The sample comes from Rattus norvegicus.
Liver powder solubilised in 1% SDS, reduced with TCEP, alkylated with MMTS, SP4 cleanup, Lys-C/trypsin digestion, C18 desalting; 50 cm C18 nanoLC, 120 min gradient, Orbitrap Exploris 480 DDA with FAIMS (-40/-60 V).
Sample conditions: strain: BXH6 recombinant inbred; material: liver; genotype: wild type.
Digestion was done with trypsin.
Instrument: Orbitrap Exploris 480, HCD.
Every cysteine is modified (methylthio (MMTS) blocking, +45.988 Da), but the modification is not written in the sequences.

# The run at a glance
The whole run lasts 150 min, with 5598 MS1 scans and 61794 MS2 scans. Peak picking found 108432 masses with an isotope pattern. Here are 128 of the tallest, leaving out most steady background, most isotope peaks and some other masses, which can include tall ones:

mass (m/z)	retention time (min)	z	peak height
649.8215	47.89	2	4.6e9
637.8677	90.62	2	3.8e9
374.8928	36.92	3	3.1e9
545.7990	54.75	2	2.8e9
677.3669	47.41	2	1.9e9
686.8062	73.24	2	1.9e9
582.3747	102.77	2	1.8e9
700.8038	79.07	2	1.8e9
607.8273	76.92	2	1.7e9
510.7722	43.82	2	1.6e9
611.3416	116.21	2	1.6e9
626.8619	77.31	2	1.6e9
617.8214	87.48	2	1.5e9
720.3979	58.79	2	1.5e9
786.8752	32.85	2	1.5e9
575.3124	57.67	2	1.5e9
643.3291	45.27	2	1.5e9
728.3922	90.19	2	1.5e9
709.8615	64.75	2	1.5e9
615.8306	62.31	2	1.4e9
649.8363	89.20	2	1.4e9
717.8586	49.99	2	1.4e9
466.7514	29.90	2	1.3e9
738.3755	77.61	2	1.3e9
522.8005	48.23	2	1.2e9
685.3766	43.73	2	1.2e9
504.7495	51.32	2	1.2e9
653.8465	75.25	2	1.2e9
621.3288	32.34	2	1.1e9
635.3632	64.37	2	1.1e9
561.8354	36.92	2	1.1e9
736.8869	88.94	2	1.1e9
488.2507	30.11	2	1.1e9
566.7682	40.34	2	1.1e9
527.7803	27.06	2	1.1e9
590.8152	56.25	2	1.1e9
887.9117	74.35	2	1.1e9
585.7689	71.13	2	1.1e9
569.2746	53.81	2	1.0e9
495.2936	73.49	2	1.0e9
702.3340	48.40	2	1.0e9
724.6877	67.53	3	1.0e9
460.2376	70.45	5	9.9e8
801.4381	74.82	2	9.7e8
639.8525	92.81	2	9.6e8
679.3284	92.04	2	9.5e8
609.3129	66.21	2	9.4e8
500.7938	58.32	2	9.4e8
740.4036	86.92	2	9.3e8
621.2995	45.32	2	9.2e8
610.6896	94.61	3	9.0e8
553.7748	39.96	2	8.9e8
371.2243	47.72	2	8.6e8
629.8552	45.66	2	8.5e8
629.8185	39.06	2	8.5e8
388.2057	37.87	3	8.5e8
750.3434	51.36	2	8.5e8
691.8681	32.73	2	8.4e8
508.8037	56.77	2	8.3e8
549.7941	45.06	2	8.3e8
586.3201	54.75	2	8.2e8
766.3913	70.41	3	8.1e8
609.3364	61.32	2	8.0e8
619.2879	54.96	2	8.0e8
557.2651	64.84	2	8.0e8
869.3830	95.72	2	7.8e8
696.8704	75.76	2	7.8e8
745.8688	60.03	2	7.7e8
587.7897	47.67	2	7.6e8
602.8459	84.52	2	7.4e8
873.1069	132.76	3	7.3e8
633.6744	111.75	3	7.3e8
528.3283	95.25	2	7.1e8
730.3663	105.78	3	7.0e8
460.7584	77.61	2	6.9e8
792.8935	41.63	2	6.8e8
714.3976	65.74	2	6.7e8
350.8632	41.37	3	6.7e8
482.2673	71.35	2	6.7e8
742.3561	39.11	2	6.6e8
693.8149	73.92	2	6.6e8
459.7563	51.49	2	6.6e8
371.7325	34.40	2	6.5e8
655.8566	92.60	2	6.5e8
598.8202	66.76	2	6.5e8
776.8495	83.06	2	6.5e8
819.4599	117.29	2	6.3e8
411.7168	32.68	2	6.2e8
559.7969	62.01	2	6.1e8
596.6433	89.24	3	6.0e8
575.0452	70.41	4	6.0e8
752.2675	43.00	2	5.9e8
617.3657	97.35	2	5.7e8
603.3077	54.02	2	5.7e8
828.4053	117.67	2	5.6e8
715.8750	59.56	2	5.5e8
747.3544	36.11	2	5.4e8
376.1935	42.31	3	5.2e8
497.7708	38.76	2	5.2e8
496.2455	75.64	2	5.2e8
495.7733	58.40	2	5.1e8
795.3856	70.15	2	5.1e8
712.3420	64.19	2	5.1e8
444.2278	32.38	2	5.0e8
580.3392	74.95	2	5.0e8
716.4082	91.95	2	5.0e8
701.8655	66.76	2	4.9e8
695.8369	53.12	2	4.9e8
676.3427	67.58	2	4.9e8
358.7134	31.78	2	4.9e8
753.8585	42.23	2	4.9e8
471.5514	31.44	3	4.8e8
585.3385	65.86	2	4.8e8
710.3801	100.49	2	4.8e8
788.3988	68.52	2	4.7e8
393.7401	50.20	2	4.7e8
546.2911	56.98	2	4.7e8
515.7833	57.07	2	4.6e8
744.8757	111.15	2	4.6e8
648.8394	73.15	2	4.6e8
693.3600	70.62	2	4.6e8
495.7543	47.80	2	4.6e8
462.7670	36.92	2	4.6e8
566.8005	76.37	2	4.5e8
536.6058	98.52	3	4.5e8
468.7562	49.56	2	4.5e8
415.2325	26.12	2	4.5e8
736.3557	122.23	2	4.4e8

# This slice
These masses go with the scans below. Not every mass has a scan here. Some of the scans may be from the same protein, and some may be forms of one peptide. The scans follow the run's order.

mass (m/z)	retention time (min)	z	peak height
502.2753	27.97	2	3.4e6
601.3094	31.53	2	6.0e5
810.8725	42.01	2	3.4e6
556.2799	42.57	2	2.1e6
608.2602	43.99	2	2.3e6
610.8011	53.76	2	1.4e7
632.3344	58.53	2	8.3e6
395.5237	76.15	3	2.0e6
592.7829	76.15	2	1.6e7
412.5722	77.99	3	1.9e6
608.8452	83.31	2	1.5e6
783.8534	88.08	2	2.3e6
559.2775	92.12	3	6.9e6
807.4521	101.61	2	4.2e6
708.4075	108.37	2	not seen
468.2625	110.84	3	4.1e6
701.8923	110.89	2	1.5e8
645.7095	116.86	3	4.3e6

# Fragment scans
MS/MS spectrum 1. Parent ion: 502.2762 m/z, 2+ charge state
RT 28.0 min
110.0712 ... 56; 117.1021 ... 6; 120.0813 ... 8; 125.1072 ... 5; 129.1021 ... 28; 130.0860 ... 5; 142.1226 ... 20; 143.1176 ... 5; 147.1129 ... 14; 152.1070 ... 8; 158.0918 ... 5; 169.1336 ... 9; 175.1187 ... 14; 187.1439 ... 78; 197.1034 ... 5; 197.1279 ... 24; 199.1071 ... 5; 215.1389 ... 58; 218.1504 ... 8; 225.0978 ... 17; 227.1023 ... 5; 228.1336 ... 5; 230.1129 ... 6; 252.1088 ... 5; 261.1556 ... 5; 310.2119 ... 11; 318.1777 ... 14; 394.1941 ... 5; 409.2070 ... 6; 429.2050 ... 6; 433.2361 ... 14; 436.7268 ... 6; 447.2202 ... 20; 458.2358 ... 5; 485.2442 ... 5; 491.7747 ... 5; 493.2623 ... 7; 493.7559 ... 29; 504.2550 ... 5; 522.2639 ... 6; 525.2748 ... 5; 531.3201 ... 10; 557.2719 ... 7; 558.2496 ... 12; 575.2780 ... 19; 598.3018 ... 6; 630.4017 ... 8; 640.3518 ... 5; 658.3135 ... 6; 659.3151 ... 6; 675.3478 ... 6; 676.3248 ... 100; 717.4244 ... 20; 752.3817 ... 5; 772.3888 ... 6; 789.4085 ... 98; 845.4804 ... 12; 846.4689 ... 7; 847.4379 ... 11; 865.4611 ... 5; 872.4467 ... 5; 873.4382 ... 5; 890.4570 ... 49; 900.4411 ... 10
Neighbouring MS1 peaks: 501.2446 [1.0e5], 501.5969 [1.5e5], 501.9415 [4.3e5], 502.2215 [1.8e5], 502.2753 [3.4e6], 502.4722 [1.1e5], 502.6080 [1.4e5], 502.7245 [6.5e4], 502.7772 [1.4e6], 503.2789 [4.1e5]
Matches:
* LTITQEGNK (0.99)
From: Fatty acid-binding protein, intestinal (Fabp2, P02693)
Labelled peaks:
129.10,y1-18
130.09,y1-17
147.11,y1
187.14,a2
197.13,b2-18
215.14,b2
230.11,int. TQ
261.16,y2
310.21,b3-18
318.18,y3
429.21,y4-18
436.73,y8-18^2
447.22,y4
493.76,precursor-17^2
557.27,y5-18
558.25,y5-17
575.28,y5
658.31,y6-18
676.32,y6
772.39,y7-17
789.41,y7
872.45,y8-18
873.44,y8-17
890.46,y8

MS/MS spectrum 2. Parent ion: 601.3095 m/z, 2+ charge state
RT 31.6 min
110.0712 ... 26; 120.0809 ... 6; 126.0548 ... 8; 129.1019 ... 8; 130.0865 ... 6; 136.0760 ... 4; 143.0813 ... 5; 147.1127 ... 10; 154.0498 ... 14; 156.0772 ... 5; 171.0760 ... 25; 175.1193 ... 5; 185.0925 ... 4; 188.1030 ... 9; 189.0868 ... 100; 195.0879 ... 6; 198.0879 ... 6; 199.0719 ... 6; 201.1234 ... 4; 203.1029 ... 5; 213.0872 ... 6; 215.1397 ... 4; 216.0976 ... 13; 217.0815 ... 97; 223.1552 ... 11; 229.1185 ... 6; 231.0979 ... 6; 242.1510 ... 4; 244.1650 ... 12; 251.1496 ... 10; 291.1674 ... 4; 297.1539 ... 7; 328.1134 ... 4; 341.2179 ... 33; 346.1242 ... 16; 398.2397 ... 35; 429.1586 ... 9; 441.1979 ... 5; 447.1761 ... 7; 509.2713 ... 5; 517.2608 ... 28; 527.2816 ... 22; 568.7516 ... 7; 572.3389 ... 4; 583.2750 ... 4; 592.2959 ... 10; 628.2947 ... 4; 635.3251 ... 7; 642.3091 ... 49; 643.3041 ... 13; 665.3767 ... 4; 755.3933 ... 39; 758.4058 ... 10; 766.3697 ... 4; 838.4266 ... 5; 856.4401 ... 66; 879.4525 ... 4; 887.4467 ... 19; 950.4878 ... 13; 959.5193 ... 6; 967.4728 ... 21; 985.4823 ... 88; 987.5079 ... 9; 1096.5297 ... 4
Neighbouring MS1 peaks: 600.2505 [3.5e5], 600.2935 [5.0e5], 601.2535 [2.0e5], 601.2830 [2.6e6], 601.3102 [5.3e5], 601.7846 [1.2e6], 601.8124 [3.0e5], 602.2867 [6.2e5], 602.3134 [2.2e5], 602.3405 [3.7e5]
Matches:
* NTVELQPESGK (0.90)
From: Protein phosphatase 1G (Ppm1g, F1LNI5)
Labelled peaks:
129.10,y1-18
130.09,y1-17
147.11,y1
188.10,a2
198.09,b2-18
199.07,b2-17
216.10,b2
291.17,y3
297.15,b3-18
517.26,y5
592.30,precursor-18^2
628.29,y6-17
758.41,y7
887.45,y8
Another precursor seems to contribute: SEETLDEGPPK, charge 2, m/z 601.28; its peaks: b2 217.08, y2 244.17, y3 341.22, b3 346.12, y4 398.24, y5 527.28, y6 642.31, y7 755.39, y8 856.44, y9 985.48

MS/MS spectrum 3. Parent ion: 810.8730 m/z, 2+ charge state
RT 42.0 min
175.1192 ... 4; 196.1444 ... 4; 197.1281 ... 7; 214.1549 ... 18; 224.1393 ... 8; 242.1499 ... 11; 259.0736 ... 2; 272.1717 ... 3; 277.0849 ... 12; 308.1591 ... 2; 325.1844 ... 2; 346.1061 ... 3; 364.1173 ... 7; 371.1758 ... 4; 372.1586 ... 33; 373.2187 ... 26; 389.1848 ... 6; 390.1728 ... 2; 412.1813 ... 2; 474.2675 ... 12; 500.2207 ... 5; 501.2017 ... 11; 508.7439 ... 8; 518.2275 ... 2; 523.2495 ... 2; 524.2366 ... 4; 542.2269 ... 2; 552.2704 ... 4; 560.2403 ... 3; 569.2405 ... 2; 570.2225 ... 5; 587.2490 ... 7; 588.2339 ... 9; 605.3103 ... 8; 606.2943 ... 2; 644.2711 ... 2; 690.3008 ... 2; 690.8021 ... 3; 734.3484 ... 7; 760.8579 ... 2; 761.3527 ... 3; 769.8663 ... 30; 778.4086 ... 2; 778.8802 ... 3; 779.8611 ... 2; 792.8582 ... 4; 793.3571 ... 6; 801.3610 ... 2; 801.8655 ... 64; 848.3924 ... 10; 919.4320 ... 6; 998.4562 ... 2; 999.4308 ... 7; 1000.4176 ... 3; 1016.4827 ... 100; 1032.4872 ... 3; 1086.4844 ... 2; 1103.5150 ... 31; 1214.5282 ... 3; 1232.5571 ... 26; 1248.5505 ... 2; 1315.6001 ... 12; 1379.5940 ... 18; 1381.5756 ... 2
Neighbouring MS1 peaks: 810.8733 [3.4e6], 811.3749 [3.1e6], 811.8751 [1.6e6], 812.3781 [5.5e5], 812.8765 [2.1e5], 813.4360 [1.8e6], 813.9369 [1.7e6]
Matches:
* QLM[+15.9949]ESPANEMTPTR (0.99)
From: Cytosol aminopeptidase (Lap3, Q68FS4)
Labelled peaks:
175.12,y1
214.15,a2
224.14,b2-18
242.15,b2
259.07,int. M[+15.9949]E-18
277.08,int. M[+15.9949]E
325.18,b3-64
346.11,int. M[+15.9949]ES-18
364.12,int. M[+15.9949]ES
371.18,b3-18
372.16,b3-17
373.22,y3
389.18,b3
412.18,int. PANE
474.27,y4
500.22,b4-18
501.20,b4-17
508.74,y9^2
518.23,b4
587.25,b5-18
588.23,b5-17
605.31,y5
644.27,int. PANEMT
690.30,y12^2
734.35,y6
801.87,precursor-18^2
848.39,y7
919.43,y8
1016.48,y9
1086.48,y10-17
1103.52,y10
1232.56,y11
1315.60,y12-64
1379.59,y12

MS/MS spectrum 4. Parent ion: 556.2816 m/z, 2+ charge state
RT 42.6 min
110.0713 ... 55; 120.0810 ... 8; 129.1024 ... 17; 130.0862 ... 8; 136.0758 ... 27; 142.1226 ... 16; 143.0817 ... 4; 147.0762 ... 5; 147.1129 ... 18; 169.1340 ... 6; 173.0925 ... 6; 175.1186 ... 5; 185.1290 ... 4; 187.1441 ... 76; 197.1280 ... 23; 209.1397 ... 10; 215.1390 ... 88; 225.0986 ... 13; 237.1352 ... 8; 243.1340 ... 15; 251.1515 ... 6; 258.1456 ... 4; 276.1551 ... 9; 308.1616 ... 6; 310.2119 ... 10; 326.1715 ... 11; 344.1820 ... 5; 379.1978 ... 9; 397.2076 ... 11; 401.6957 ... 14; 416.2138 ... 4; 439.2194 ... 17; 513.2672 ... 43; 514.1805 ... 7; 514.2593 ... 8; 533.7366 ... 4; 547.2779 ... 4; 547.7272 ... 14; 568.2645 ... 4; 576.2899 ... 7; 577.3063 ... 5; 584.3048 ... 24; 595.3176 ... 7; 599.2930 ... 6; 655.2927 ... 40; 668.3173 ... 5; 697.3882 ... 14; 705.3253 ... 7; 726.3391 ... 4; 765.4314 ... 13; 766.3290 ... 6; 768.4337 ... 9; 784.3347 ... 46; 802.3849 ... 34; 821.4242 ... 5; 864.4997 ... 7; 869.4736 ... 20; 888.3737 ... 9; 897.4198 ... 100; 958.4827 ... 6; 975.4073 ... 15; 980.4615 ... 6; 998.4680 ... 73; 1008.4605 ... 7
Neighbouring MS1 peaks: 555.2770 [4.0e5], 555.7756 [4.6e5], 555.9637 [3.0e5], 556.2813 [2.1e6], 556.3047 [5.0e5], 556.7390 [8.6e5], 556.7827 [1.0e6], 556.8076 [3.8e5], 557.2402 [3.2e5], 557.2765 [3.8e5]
Matches:
* ITLESEYEK (0.99)
From: Cytochrome c oxidase assembly protein COX16 homolog, mitochondrial (Cox16, A6JDM6)
Labelled peaks:
129.10,y1-18
130.09,y1-17
136.08,imm(Y)
147.11,y1
187.14,a2
197.13,b2-18
215.14,b2
243.13,int. LE
258.15,y2-18
276.16,y2
310.21,b3-18
326.17,int. TLE-18
344.18,int. TLE
439.22,y3
547.28,precursor-18^2
568.26,y4
655.29,y5
766.33,y6-18
784.33,y6
897.42,y7
980.46,y8-18
998.47,y8

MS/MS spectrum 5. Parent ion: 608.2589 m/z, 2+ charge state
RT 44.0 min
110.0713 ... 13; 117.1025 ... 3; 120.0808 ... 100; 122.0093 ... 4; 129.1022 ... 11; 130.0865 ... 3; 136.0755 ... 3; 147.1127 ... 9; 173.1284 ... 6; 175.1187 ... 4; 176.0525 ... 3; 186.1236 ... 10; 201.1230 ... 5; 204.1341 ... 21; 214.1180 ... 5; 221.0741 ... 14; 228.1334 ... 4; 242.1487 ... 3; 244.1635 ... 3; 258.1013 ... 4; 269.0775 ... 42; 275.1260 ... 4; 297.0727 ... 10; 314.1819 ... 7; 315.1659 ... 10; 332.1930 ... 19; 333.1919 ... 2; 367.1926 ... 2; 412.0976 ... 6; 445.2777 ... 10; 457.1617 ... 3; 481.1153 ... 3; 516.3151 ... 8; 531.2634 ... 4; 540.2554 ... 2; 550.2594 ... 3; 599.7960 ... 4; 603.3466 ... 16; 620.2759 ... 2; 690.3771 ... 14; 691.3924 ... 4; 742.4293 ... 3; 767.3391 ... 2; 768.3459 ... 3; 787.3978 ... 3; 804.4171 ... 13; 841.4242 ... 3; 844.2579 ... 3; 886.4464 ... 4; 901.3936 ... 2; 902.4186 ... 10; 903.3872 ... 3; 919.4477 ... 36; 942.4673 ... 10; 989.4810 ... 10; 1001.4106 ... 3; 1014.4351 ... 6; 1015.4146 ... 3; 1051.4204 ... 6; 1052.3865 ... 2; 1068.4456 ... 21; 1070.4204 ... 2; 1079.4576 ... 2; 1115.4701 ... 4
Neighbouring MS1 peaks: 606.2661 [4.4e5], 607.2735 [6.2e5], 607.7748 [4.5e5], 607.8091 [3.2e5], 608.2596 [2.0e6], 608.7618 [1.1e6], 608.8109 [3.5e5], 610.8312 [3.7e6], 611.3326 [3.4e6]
Matches:
* FCDNSSAIQGK (0.99)
From: Phosphoribosylformylglycinamidine synthase (Pfas, D4AB17)
Labelled peaks:
120.08,imm(F)
129.10,y1-18
130.09,y1-17
147.11,y1
186.12,y2-18
204.13,y2
242.15,int. IQ
269.08,a2
297.07,b2
314.18,y3-18
315.17,y3-17
332.19,y3
412.10,b3
445.28,y4
516.32,y5
603.35,y6
690.38,y7
787.40,y8-17
804.42,y8
902.42,y9-17
919.45,y9
1051.42,y10-17
1052.39,b10-17
1068.45,y10

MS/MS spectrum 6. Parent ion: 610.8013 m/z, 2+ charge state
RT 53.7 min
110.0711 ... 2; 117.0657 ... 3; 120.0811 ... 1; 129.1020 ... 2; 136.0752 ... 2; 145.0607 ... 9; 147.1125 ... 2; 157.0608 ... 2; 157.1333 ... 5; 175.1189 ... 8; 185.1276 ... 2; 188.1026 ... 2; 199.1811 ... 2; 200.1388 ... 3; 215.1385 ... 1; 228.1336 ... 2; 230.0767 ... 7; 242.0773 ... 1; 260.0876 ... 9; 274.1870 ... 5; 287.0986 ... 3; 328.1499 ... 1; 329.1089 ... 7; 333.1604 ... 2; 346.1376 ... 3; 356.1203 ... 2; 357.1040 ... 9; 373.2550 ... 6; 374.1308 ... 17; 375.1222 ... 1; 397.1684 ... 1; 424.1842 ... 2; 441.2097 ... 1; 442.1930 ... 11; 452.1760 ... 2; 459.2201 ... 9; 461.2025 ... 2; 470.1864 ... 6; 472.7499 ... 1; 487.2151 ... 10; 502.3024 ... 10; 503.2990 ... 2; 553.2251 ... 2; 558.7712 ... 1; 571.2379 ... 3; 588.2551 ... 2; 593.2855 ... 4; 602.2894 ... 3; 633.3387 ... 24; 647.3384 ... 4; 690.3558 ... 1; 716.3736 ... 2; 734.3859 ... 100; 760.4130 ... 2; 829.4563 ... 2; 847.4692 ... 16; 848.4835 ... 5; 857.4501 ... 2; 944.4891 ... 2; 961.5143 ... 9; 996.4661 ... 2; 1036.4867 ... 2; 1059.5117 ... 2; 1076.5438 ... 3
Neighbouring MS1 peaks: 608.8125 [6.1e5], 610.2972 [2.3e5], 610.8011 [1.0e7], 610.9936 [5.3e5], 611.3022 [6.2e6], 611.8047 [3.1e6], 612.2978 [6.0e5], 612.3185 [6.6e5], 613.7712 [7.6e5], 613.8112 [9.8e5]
Matches:
* SGDNITMEVVR (0.50)
* SGDNLTMEVVR (0.50)
From: Integral membrane transport protein UST5r (Ust5r, A0A9K3Y8C4)
Labelled peaks (first sequence):
117.07,a2
145.06,b2
175.12,y1
200.14,int. NI-28
215.14,int. IT
228.13,int. NI
230.08,int. DN
242.08,b3-18
260.09,b3
274.19,y2
287.10,int. GDN
346.14,a4
356.12,b4-18
357.10,b4-17
373.26,y3
374.13,b4
459.22,a5
470.19,b5-17
472.75,y8-17^2
487.22,b5
502.30,y4
558.77,y10-17^2
571.24,b6-17
602.29,precursor-17^2
633.34,y5
716.37,y6-18
734.39,y6
829.46,y7-18
847.47,y7
944.49,y8-17
961.51,y8
1059.51,y9-17
1076.54,y9

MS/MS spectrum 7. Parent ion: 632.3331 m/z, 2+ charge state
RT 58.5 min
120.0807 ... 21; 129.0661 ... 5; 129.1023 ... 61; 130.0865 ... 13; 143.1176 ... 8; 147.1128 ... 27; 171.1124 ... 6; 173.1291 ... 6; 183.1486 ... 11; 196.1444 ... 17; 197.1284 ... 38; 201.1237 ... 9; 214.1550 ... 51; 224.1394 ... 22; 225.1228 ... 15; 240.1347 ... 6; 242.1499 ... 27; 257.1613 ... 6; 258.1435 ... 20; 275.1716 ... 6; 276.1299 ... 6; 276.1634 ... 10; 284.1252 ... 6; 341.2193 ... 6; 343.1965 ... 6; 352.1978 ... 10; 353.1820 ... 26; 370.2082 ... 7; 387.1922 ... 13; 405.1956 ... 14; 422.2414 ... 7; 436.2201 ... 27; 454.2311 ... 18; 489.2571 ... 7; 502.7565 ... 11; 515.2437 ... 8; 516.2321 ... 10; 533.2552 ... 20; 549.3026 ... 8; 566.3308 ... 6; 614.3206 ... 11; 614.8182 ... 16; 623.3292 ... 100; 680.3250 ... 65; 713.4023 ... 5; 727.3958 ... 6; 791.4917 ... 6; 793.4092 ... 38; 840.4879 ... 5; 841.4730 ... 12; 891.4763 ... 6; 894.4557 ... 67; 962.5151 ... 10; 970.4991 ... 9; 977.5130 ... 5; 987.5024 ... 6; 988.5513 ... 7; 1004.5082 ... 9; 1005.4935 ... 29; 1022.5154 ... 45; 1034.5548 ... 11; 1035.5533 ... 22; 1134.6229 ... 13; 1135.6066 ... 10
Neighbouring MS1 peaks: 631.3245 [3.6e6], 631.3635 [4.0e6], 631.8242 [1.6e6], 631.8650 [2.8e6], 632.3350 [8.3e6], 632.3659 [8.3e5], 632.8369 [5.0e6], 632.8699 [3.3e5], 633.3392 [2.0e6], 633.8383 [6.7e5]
Matches:
* QLQTLFQEEK (0.99)
From: UDP-glucose:glycoprotein glucosyltransferase 1 (Uggt1, Q9JLA3)
Labelled peaks:
120.08,imm(F)
129.10,y1-18
130.09,y1-17
147.11,y1
214.16,a2
224.14,b2-18
225.12,b2-17
242.15,b2
258.14,y2-18
343.20,int. LQT
352.20,b3-18
353.18,b3-17
370.21,b3
405.20,y3
454.23,b4-17
502.76,y8-18^2
515.24,y4-18
516.23,y4-17
533.26,y4
566.33,b5-18
623.33,precursor-18^2
680.33,y5
713.40,b6-18
793.41,y6
894.46,y7
970.50,b8-18
1004.51,y8-18
1005.49,y8-17
1022.52,y8
1135.61,y9

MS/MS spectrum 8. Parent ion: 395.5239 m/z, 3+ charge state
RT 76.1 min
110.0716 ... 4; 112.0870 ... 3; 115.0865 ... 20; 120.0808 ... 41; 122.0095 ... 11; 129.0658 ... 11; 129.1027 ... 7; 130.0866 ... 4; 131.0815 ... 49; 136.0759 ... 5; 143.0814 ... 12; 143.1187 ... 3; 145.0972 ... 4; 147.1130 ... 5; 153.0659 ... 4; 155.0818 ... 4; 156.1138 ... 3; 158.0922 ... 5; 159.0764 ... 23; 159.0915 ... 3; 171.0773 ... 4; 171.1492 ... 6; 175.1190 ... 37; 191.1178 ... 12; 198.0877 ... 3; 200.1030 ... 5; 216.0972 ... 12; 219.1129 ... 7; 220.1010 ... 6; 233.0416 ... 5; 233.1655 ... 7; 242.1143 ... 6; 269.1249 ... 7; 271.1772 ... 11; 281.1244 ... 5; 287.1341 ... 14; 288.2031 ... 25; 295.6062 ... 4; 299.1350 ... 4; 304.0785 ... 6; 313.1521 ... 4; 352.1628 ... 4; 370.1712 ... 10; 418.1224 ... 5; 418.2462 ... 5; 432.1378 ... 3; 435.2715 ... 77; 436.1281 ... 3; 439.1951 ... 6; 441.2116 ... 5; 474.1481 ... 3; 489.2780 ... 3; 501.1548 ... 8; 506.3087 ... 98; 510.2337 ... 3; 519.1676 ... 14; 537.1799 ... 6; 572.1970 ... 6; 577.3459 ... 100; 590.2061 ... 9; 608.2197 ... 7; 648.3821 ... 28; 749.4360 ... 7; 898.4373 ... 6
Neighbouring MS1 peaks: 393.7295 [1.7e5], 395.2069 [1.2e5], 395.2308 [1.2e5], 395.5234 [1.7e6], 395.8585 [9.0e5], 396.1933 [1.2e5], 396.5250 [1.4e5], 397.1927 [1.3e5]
Matches:
* SAGACTAAAFLR (0.99)
From: Cytosol aminopeptidase (Lap3, Q68FS4)
Labelled peaks:
112.09,imm(R-17)
115.09,int. AA-28
120.08,imm(F)
129.07,int. AG
131.08,a2
143.08,int. AA
158.09,y1-17
159.08,b2
175.12,y1
191.12,int. AF-28
198.09,b3-18
200.10,int. AGA
216.10,b3
219.11,int. AF
269.12,b4-18
271.18,y2-17
287.13,b4
288.20,y2
418.12,b5-18
418.25,y3-17
435.27,y3
436.13,b5
489.28,y4-17
506.31,y4
519.17,b6-18
537.18,b6
577.35,y5
590.21,b7-18
608.22,b7
648.38,y6
749.44,y7

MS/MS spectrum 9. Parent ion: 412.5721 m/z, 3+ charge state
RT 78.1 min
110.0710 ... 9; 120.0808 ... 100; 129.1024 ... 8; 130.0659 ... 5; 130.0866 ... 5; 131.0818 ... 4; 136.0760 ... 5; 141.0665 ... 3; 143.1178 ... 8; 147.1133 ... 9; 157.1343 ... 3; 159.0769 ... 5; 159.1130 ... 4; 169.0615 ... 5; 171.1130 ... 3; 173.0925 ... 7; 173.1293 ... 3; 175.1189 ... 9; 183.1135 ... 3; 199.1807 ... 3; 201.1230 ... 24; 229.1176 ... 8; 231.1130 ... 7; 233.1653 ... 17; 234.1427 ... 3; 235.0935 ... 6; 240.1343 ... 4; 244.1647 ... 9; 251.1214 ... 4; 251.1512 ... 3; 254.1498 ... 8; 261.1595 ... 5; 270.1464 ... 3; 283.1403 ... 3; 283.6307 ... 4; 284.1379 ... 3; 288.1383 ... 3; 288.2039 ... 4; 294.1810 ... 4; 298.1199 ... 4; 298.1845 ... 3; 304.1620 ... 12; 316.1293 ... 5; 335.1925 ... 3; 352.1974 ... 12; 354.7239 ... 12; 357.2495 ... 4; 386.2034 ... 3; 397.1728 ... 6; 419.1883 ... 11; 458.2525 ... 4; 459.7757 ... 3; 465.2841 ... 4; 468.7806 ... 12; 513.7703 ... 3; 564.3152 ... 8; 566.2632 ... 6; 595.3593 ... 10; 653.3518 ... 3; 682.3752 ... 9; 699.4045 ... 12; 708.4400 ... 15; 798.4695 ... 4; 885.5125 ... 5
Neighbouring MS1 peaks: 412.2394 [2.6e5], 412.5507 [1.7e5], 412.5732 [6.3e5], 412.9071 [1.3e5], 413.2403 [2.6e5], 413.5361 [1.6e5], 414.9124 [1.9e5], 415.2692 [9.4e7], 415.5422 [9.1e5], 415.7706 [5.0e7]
Matches:
* EGIDILTHLPK (0.99)
From: Complement C5 (C5, P08650)
Labelled peaks:
110.07,imm(H)
129.10,y1-18
130.09,y1-17
147.11,y1
159.08,a2
169.06,b2-18
244.16,y2
298.18,y5^2
352.20,int. LTH
354.72,y6^2
357.25,y3
397.17,b4-18
459.78,y8-18^2
465.28,int. ILTH
468.78,y8^2
595.36,y5
708.44,y6

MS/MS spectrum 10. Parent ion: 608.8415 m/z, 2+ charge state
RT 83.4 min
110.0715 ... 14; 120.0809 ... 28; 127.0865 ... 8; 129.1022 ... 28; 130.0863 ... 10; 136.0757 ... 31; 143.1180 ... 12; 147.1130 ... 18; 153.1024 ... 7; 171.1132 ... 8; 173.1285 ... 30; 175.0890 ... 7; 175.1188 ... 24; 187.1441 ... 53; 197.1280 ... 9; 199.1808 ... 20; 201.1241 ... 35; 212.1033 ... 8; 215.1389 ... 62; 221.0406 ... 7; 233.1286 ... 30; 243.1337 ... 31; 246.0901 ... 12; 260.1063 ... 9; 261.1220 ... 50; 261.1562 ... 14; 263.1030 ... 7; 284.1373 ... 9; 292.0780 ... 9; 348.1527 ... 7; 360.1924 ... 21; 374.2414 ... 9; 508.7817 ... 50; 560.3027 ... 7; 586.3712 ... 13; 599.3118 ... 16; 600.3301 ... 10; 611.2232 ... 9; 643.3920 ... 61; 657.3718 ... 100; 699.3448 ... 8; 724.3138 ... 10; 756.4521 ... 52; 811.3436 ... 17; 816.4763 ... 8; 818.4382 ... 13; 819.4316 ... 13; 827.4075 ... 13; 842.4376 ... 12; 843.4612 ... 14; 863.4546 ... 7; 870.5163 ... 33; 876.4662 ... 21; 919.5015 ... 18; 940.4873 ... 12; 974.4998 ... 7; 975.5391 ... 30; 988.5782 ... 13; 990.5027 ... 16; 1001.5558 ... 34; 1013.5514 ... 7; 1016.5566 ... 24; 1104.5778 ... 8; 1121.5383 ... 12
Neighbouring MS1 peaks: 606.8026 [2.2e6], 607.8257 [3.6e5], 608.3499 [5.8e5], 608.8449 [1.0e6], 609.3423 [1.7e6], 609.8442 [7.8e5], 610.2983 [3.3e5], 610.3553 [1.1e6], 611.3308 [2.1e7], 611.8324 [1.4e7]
Matches:
* ISPYVPWINK (0.99)
From: Mast cell protease 1 (Mcpt1, P09650)
Labelled peaks:
129.10,y1-18
130.09,y1-17
136.08,imm(Y)
147.11,y1
173.13,a2
201.12,b2
261.16,y2
360.19,int. PYV
374.24,y3
508.78,y8^2
560.30,b5
600.33,precursor-17^2
657.37,b6
756.45,y6
919.50,y7
1016.56,y8

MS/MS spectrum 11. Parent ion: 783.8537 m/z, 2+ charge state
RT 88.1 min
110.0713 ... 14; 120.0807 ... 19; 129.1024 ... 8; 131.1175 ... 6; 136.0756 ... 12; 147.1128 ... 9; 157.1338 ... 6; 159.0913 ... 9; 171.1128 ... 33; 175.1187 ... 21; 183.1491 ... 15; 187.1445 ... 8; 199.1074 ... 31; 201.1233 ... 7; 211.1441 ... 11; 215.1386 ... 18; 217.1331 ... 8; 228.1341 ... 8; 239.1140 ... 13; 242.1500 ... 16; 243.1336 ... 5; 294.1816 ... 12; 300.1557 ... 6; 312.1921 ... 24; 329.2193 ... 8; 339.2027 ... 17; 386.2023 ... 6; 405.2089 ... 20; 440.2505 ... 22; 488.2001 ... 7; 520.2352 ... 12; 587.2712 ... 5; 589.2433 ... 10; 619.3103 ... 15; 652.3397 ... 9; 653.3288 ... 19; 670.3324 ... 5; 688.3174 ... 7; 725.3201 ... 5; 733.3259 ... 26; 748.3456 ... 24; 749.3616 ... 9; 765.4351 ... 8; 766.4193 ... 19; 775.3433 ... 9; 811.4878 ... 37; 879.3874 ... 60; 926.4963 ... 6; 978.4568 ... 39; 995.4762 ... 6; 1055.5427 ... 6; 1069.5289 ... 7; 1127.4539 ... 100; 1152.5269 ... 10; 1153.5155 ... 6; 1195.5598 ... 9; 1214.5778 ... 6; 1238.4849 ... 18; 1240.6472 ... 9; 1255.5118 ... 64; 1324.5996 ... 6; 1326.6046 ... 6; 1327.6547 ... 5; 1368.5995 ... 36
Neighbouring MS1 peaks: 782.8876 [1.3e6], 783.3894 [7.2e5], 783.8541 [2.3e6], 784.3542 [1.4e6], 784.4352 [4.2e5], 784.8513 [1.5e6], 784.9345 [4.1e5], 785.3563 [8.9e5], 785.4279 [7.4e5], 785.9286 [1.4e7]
Matches:
* TPLQCVMEVDTER (0.99)
From: ATP binding cassette subfamily F member 2 (Abcf2, A0A096MIV5)
Labelled peaks:
171.11,a2
175.12,y1
183.15,int. PL-28
199.11,b2
211.14,int. PL
242.15,int. LQ
294.18,b3-18
312.19,b3
339.20,int. PLQ
405.21,y3
440.25,b4
488.20,int. PLQC
520.24,y4
587.27,int. PLQCV
589.24,b5
619.31,y5
688.32,b6
733.33,y12^2
748.35,y6
775.34,precursor-17^2
879.39,y7
978.46,y8
1127.45,y9
1238.48,y10-17
1255.51,y10
1368.60,y11

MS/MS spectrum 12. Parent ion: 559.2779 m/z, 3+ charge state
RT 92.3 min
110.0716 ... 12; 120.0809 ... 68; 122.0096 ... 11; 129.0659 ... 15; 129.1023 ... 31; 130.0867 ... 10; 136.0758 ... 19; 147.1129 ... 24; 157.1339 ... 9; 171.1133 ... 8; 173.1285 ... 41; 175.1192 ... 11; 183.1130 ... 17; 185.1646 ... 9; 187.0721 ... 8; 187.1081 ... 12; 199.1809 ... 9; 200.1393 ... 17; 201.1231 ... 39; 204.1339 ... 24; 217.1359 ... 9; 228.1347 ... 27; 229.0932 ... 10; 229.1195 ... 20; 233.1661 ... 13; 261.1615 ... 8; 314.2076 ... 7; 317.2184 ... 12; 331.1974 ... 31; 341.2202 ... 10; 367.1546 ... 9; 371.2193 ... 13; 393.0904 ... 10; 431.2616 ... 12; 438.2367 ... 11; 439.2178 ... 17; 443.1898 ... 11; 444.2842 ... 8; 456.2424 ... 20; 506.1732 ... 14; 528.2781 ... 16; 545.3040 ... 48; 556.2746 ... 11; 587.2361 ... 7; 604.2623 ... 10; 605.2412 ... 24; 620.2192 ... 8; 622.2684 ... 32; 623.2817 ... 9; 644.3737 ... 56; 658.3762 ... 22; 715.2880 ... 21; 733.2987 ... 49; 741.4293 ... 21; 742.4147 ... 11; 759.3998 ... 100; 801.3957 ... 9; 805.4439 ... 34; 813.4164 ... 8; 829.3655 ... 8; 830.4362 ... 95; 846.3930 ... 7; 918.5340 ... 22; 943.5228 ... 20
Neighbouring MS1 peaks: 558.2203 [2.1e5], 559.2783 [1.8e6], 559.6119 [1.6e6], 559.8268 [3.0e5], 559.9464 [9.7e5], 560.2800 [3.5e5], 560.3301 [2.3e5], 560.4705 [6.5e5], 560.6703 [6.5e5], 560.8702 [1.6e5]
Matches:
* QVIDCQLADVNNLGK (0.99)
From: Cytosol aminopeptidase (Lap3, Q68FS4)
Labelled peaks:
129.10,y1-18
130.09,y1-17
147.11,y1
171.11,int. LG
187.07,int. AD
187.11,y2-17
200.14,a2
201.12,int. ID-28
204.13,y2
228.13,b2
229.09,int. NN
229.12,int. ID
317.22,y3
341.22,b3
393.09,int. DCQ
431.26,y4
438.24,b4-18
439.22,b4-17
443.19,int. DVNN
456.24,b4
506.17,int. IDCQ
528.28,y5-17
545.30,y5
587.24,b5-18
605.24,b5
644.37,y6
715.29,b6-18
733.30,b6
759.40,y7
813.42,y8-17
829.37,b7-17
830.44,y8
846.39,b7
943.52,y9

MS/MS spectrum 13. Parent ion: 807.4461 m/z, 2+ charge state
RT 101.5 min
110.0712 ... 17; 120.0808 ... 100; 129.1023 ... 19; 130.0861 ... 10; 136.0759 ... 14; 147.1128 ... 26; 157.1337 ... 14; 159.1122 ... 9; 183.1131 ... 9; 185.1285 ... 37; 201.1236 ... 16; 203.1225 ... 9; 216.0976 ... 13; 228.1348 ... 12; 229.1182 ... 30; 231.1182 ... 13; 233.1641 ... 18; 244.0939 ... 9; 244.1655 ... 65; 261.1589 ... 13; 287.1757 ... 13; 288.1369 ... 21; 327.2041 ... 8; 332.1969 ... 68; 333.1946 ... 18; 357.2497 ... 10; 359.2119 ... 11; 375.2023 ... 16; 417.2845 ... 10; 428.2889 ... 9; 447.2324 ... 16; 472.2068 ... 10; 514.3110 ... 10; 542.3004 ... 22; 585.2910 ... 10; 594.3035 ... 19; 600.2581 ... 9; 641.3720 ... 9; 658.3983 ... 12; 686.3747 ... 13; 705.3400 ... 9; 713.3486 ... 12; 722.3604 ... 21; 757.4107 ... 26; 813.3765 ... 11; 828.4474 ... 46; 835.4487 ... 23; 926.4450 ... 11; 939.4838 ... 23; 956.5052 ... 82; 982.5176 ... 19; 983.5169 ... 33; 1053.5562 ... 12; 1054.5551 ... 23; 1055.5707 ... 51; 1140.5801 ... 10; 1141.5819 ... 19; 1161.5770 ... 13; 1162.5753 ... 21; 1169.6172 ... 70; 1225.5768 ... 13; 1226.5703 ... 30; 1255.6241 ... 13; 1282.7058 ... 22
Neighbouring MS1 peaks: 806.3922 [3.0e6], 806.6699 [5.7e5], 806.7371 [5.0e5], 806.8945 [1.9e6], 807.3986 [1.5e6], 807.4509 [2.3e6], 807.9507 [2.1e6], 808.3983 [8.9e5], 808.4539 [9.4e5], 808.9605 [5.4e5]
Matches:
* LAFLNVQAAEEALPK (0.99)
From: Glycerol-3-phosphate dehydrogenase, mitochondrial (Gpd2, P35571)
Labelled peaks:
120.08,imm(F)
129.10,y1-18
130.09,y1-17
147.11,y1
157.13,a2
185.13,b2
228.13,int. LN
233.16,int. FL-28
244.17,y2
261.16,int. FL
327.20,int. LNV
332.20,b3
357.25,y3
375.20,int. FLN
428.29,y4
542.30,b5-17
641.37,b6-17
658.40,b6
686.37,y6
757.41,y7
828.45,y8
939.48,y9-17
956.51,y9
1055.57,y10
1169.62,y11
1282.71,y12
Another precursor seems to contribute: LDENSAFLQFNWK, charge 2, m/z 806.39; its peaks: b2 229.12, y2 333.19, y3 447.23, b4 472.21, y4 594.30, y5 722.36, y6 835.45, y7 982.52, y8 1053.56, y9 1140.58

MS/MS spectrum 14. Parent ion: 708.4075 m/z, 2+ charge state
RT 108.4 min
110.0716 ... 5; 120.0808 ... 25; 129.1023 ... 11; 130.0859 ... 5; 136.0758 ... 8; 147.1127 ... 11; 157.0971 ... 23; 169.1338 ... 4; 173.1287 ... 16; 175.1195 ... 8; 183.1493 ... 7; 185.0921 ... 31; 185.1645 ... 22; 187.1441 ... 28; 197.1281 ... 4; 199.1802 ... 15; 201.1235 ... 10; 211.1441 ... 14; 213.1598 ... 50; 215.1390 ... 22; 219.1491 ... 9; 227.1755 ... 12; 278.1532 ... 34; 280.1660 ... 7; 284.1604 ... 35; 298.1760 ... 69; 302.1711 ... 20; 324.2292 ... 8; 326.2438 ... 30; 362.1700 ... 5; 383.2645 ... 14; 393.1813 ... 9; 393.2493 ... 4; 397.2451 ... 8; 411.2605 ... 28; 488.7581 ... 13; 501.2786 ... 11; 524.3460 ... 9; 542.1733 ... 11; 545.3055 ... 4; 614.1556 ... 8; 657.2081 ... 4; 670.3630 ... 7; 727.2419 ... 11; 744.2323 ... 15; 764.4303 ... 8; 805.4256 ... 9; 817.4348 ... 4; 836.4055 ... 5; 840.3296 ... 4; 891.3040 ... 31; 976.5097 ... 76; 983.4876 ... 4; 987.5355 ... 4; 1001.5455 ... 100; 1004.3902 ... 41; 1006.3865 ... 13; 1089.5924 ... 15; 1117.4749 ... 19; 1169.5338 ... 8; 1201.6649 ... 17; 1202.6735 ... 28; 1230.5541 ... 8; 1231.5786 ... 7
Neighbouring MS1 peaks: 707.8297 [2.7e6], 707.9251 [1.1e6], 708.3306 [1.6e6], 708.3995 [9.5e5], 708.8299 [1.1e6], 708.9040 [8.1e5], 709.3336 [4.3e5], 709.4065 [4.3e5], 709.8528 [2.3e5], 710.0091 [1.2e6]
Matches:
* TLSIPVSLLMGER (0.90)
From: Lysosomal alpha-glucosidase (Gaa, A6HL76)
Labelled peaks:
175.12,y1
187.14,a2
197.13,b2-18
215.14,b2
280.17,int. SIP-18
284.16,b3-18
298.18,int. SIP
302.17,b3
397.25,b4-18
411.26,int. LSIP
501.28,y9^2
805.43,y7
1001.55,y9
1201.66,y11

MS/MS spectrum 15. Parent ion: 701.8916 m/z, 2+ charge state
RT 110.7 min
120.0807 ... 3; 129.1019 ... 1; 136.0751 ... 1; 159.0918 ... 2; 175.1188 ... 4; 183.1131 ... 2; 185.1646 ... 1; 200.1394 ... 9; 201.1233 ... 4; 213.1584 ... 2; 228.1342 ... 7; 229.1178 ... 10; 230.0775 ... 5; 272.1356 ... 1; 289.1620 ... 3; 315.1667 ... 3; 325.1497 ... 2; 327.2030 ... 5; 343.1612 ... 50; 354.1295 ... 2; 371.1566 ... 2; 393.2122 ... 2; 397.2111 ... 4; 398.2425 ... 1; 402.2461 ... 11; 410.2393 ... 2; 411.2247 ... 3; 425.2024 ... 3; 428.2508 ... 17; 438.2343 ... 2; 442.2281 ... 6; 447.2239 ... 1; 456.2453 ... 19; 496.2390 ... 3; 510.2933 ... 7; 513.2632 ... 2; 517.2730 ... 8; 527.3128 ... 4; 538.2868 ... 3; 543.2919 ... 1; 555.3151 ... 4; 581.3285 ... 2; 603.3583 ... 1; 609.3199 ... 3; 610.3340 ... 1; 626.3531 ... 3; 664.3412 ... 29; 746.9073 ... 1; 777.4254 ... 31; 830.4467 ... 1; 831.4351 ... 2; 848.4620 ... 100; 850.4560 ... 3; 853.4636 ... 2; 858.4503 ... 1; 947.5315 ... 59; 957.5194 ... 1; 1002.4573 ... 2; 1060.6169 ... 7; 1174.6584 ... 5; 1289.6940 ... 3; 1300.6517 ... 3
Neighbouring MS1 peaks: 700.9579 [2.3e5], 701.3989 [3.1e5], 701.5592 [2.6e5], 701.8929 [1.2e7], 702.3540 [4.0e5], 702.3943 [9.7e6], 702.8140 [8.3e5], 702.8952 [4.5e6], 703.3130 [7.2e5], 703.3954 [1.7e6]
Matches:
* LDNLVAIFDINR (0.99)
From: Transketolase (Tkt, P50137)
Labelled peaks:
120.08,imm(F)
175.12,y1
185.16,int. LV-28
200.14,int. NL-28
201.12,a2
213.16,int. LV
228.13,int. NL
229.12,b2
230.08,int. DN
272.14,y2-17
289.16,y2
315.17,a3
325.15,b3-18
327.20,int. NLV
343.16,b3
398.24,int. NLVA
402.25,y3
428.25,a4
438.23,b4-18
442.23,int. DNLV
447.22,int. AIFD
456.25,b4
517.27,y4
538.29,b5-17
555.32,b5
609.32,b6-17
626.35,b6
664.34,y5
777.43,y6
830.45,y7-18
831.44,y7-17
848.46,y7
947.53,y8
1060.62,y9
1174.66,y10
1289.69,y11

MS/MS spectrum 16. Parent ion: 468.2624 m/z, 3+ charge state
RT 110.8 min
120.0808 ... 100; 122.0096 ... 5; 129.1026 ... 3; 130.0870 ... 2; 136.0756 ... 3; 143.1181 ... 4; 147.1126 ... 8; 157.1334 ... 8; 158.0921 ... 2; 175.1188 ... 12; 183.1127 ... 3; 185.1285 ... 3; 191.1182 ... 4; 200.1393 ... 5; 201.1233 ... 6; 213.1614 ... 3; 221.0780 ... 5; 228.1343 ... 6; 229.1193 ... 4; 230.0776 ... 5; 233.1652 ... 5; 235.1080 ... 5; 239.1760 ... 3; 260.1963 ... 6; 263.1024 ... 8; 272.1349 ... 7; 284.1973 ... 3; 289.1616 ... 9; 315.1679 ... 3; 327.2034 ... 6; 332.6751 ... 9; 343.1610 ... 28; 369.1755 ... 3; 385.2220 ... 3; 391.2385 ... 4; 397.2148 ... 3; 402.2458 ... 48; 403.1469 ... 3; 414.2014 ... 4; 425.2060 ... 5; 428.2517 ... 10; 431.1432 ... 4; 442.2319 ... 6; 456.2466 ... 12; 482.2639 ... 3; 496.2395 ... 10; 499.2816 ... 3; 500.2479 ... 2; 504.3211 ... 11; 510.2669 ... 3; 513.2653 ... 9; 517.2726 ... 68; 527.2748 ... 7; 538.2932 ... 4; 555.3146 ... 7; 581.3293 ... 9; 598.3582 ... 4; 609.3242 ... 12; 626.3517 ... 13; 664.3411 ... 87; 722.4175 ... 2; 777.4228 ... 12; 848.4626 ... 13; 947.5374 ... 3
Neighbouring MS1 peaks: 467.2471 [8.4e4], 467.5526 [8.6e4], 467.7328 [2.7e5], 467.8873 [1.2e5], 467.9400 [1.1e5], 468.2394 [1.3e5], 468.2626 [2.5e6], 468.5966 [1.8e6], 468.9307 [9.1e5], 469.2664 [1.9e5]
Same neutral mass as scan 15, at another charge and at about the same time. Recurring here: that scan's y1, y2, y3, y4, y5, y6, y7 and y8.
Matches:
* LDNLVAIFDINR (0.99)
From: Transketolase (Tkt, P50137)
Labelled peaks:
120.08,imm(F)
157.13,int. AI-28
158.09,y1-17
175.12,y1
185.13,int. AI
200.14,int. NL-28
201.12,a2
213.16,int. LV
228.13,int. NL
229.12,b2
230.08,int. DN
235.11,int. FD-28
263.10,int. FD
272.13,y2-17
284.20,int. LVA
289.16,y2
315.17,a3
327.20,int. NLV
332.68,y5^2
343.16,b3
385.22,y3-17
402.25,y3
428.25,a4
442.23,int. DNLV
456.25,b4
500.25,y4-17
517.27,y4
555.31,b5
598.36,a6
609.32,b6-17
626.35,b6
664.34,y5
777.42,y6
848.46,y7
947.54,y8

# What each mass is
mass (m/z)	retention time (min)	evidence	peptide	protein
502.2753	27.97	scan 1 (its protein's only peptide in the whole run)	LTITQEGNK	Fabp2 (rests on one peptide)
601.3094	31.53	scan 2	NTVELQPESGK	Ppm1g
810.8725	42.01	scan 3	QLM[+15.9949]ESPANEMTPTR	Lap3
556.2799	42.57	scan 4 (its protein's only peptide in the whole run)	ITLESEYEK	Cox16 (rests on one peptide)
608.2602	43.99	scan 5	FCDNSSAIQGK	Pfas
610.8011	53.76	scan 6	SGDNITMEVVR (I or L uncertain)	Ust5r
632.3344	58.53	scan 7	QLQTLFQEEK	Uggt1
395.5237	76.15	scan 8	SAGACTAAAFLR	Lap3
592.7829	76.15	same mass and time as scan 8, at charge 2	SAGACTAAAFLR	Lap3
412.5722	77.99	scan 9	EGIDILTHLPK	C5
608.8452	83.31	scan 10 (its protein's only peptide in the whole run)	ISPYVPWINK	Mcpt1 (rests on one peptide)
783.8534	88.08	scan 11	TPLQCVMEVDTER	Abcf2
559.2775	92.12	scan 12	QVIDCQLADVNNLGK	Lap3
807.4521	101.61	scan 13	LAFLNVQAAEEALPK	Gpd2
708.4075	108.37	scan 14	TLSIPVSLLMGER	Gaa
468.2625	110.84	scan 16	LDNLVAIFDINR	Tkt
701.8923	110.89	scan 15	LDNLVAIFDINR	Tkt
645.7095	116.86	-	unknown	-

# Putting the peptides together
- Scans 3, 8 and 12: 3 peptides of Cytosol aminopeptidase (Lap3, Q68FS4). These scans cover residues 201-214, 441-455 and 458-469 of its 519 residues.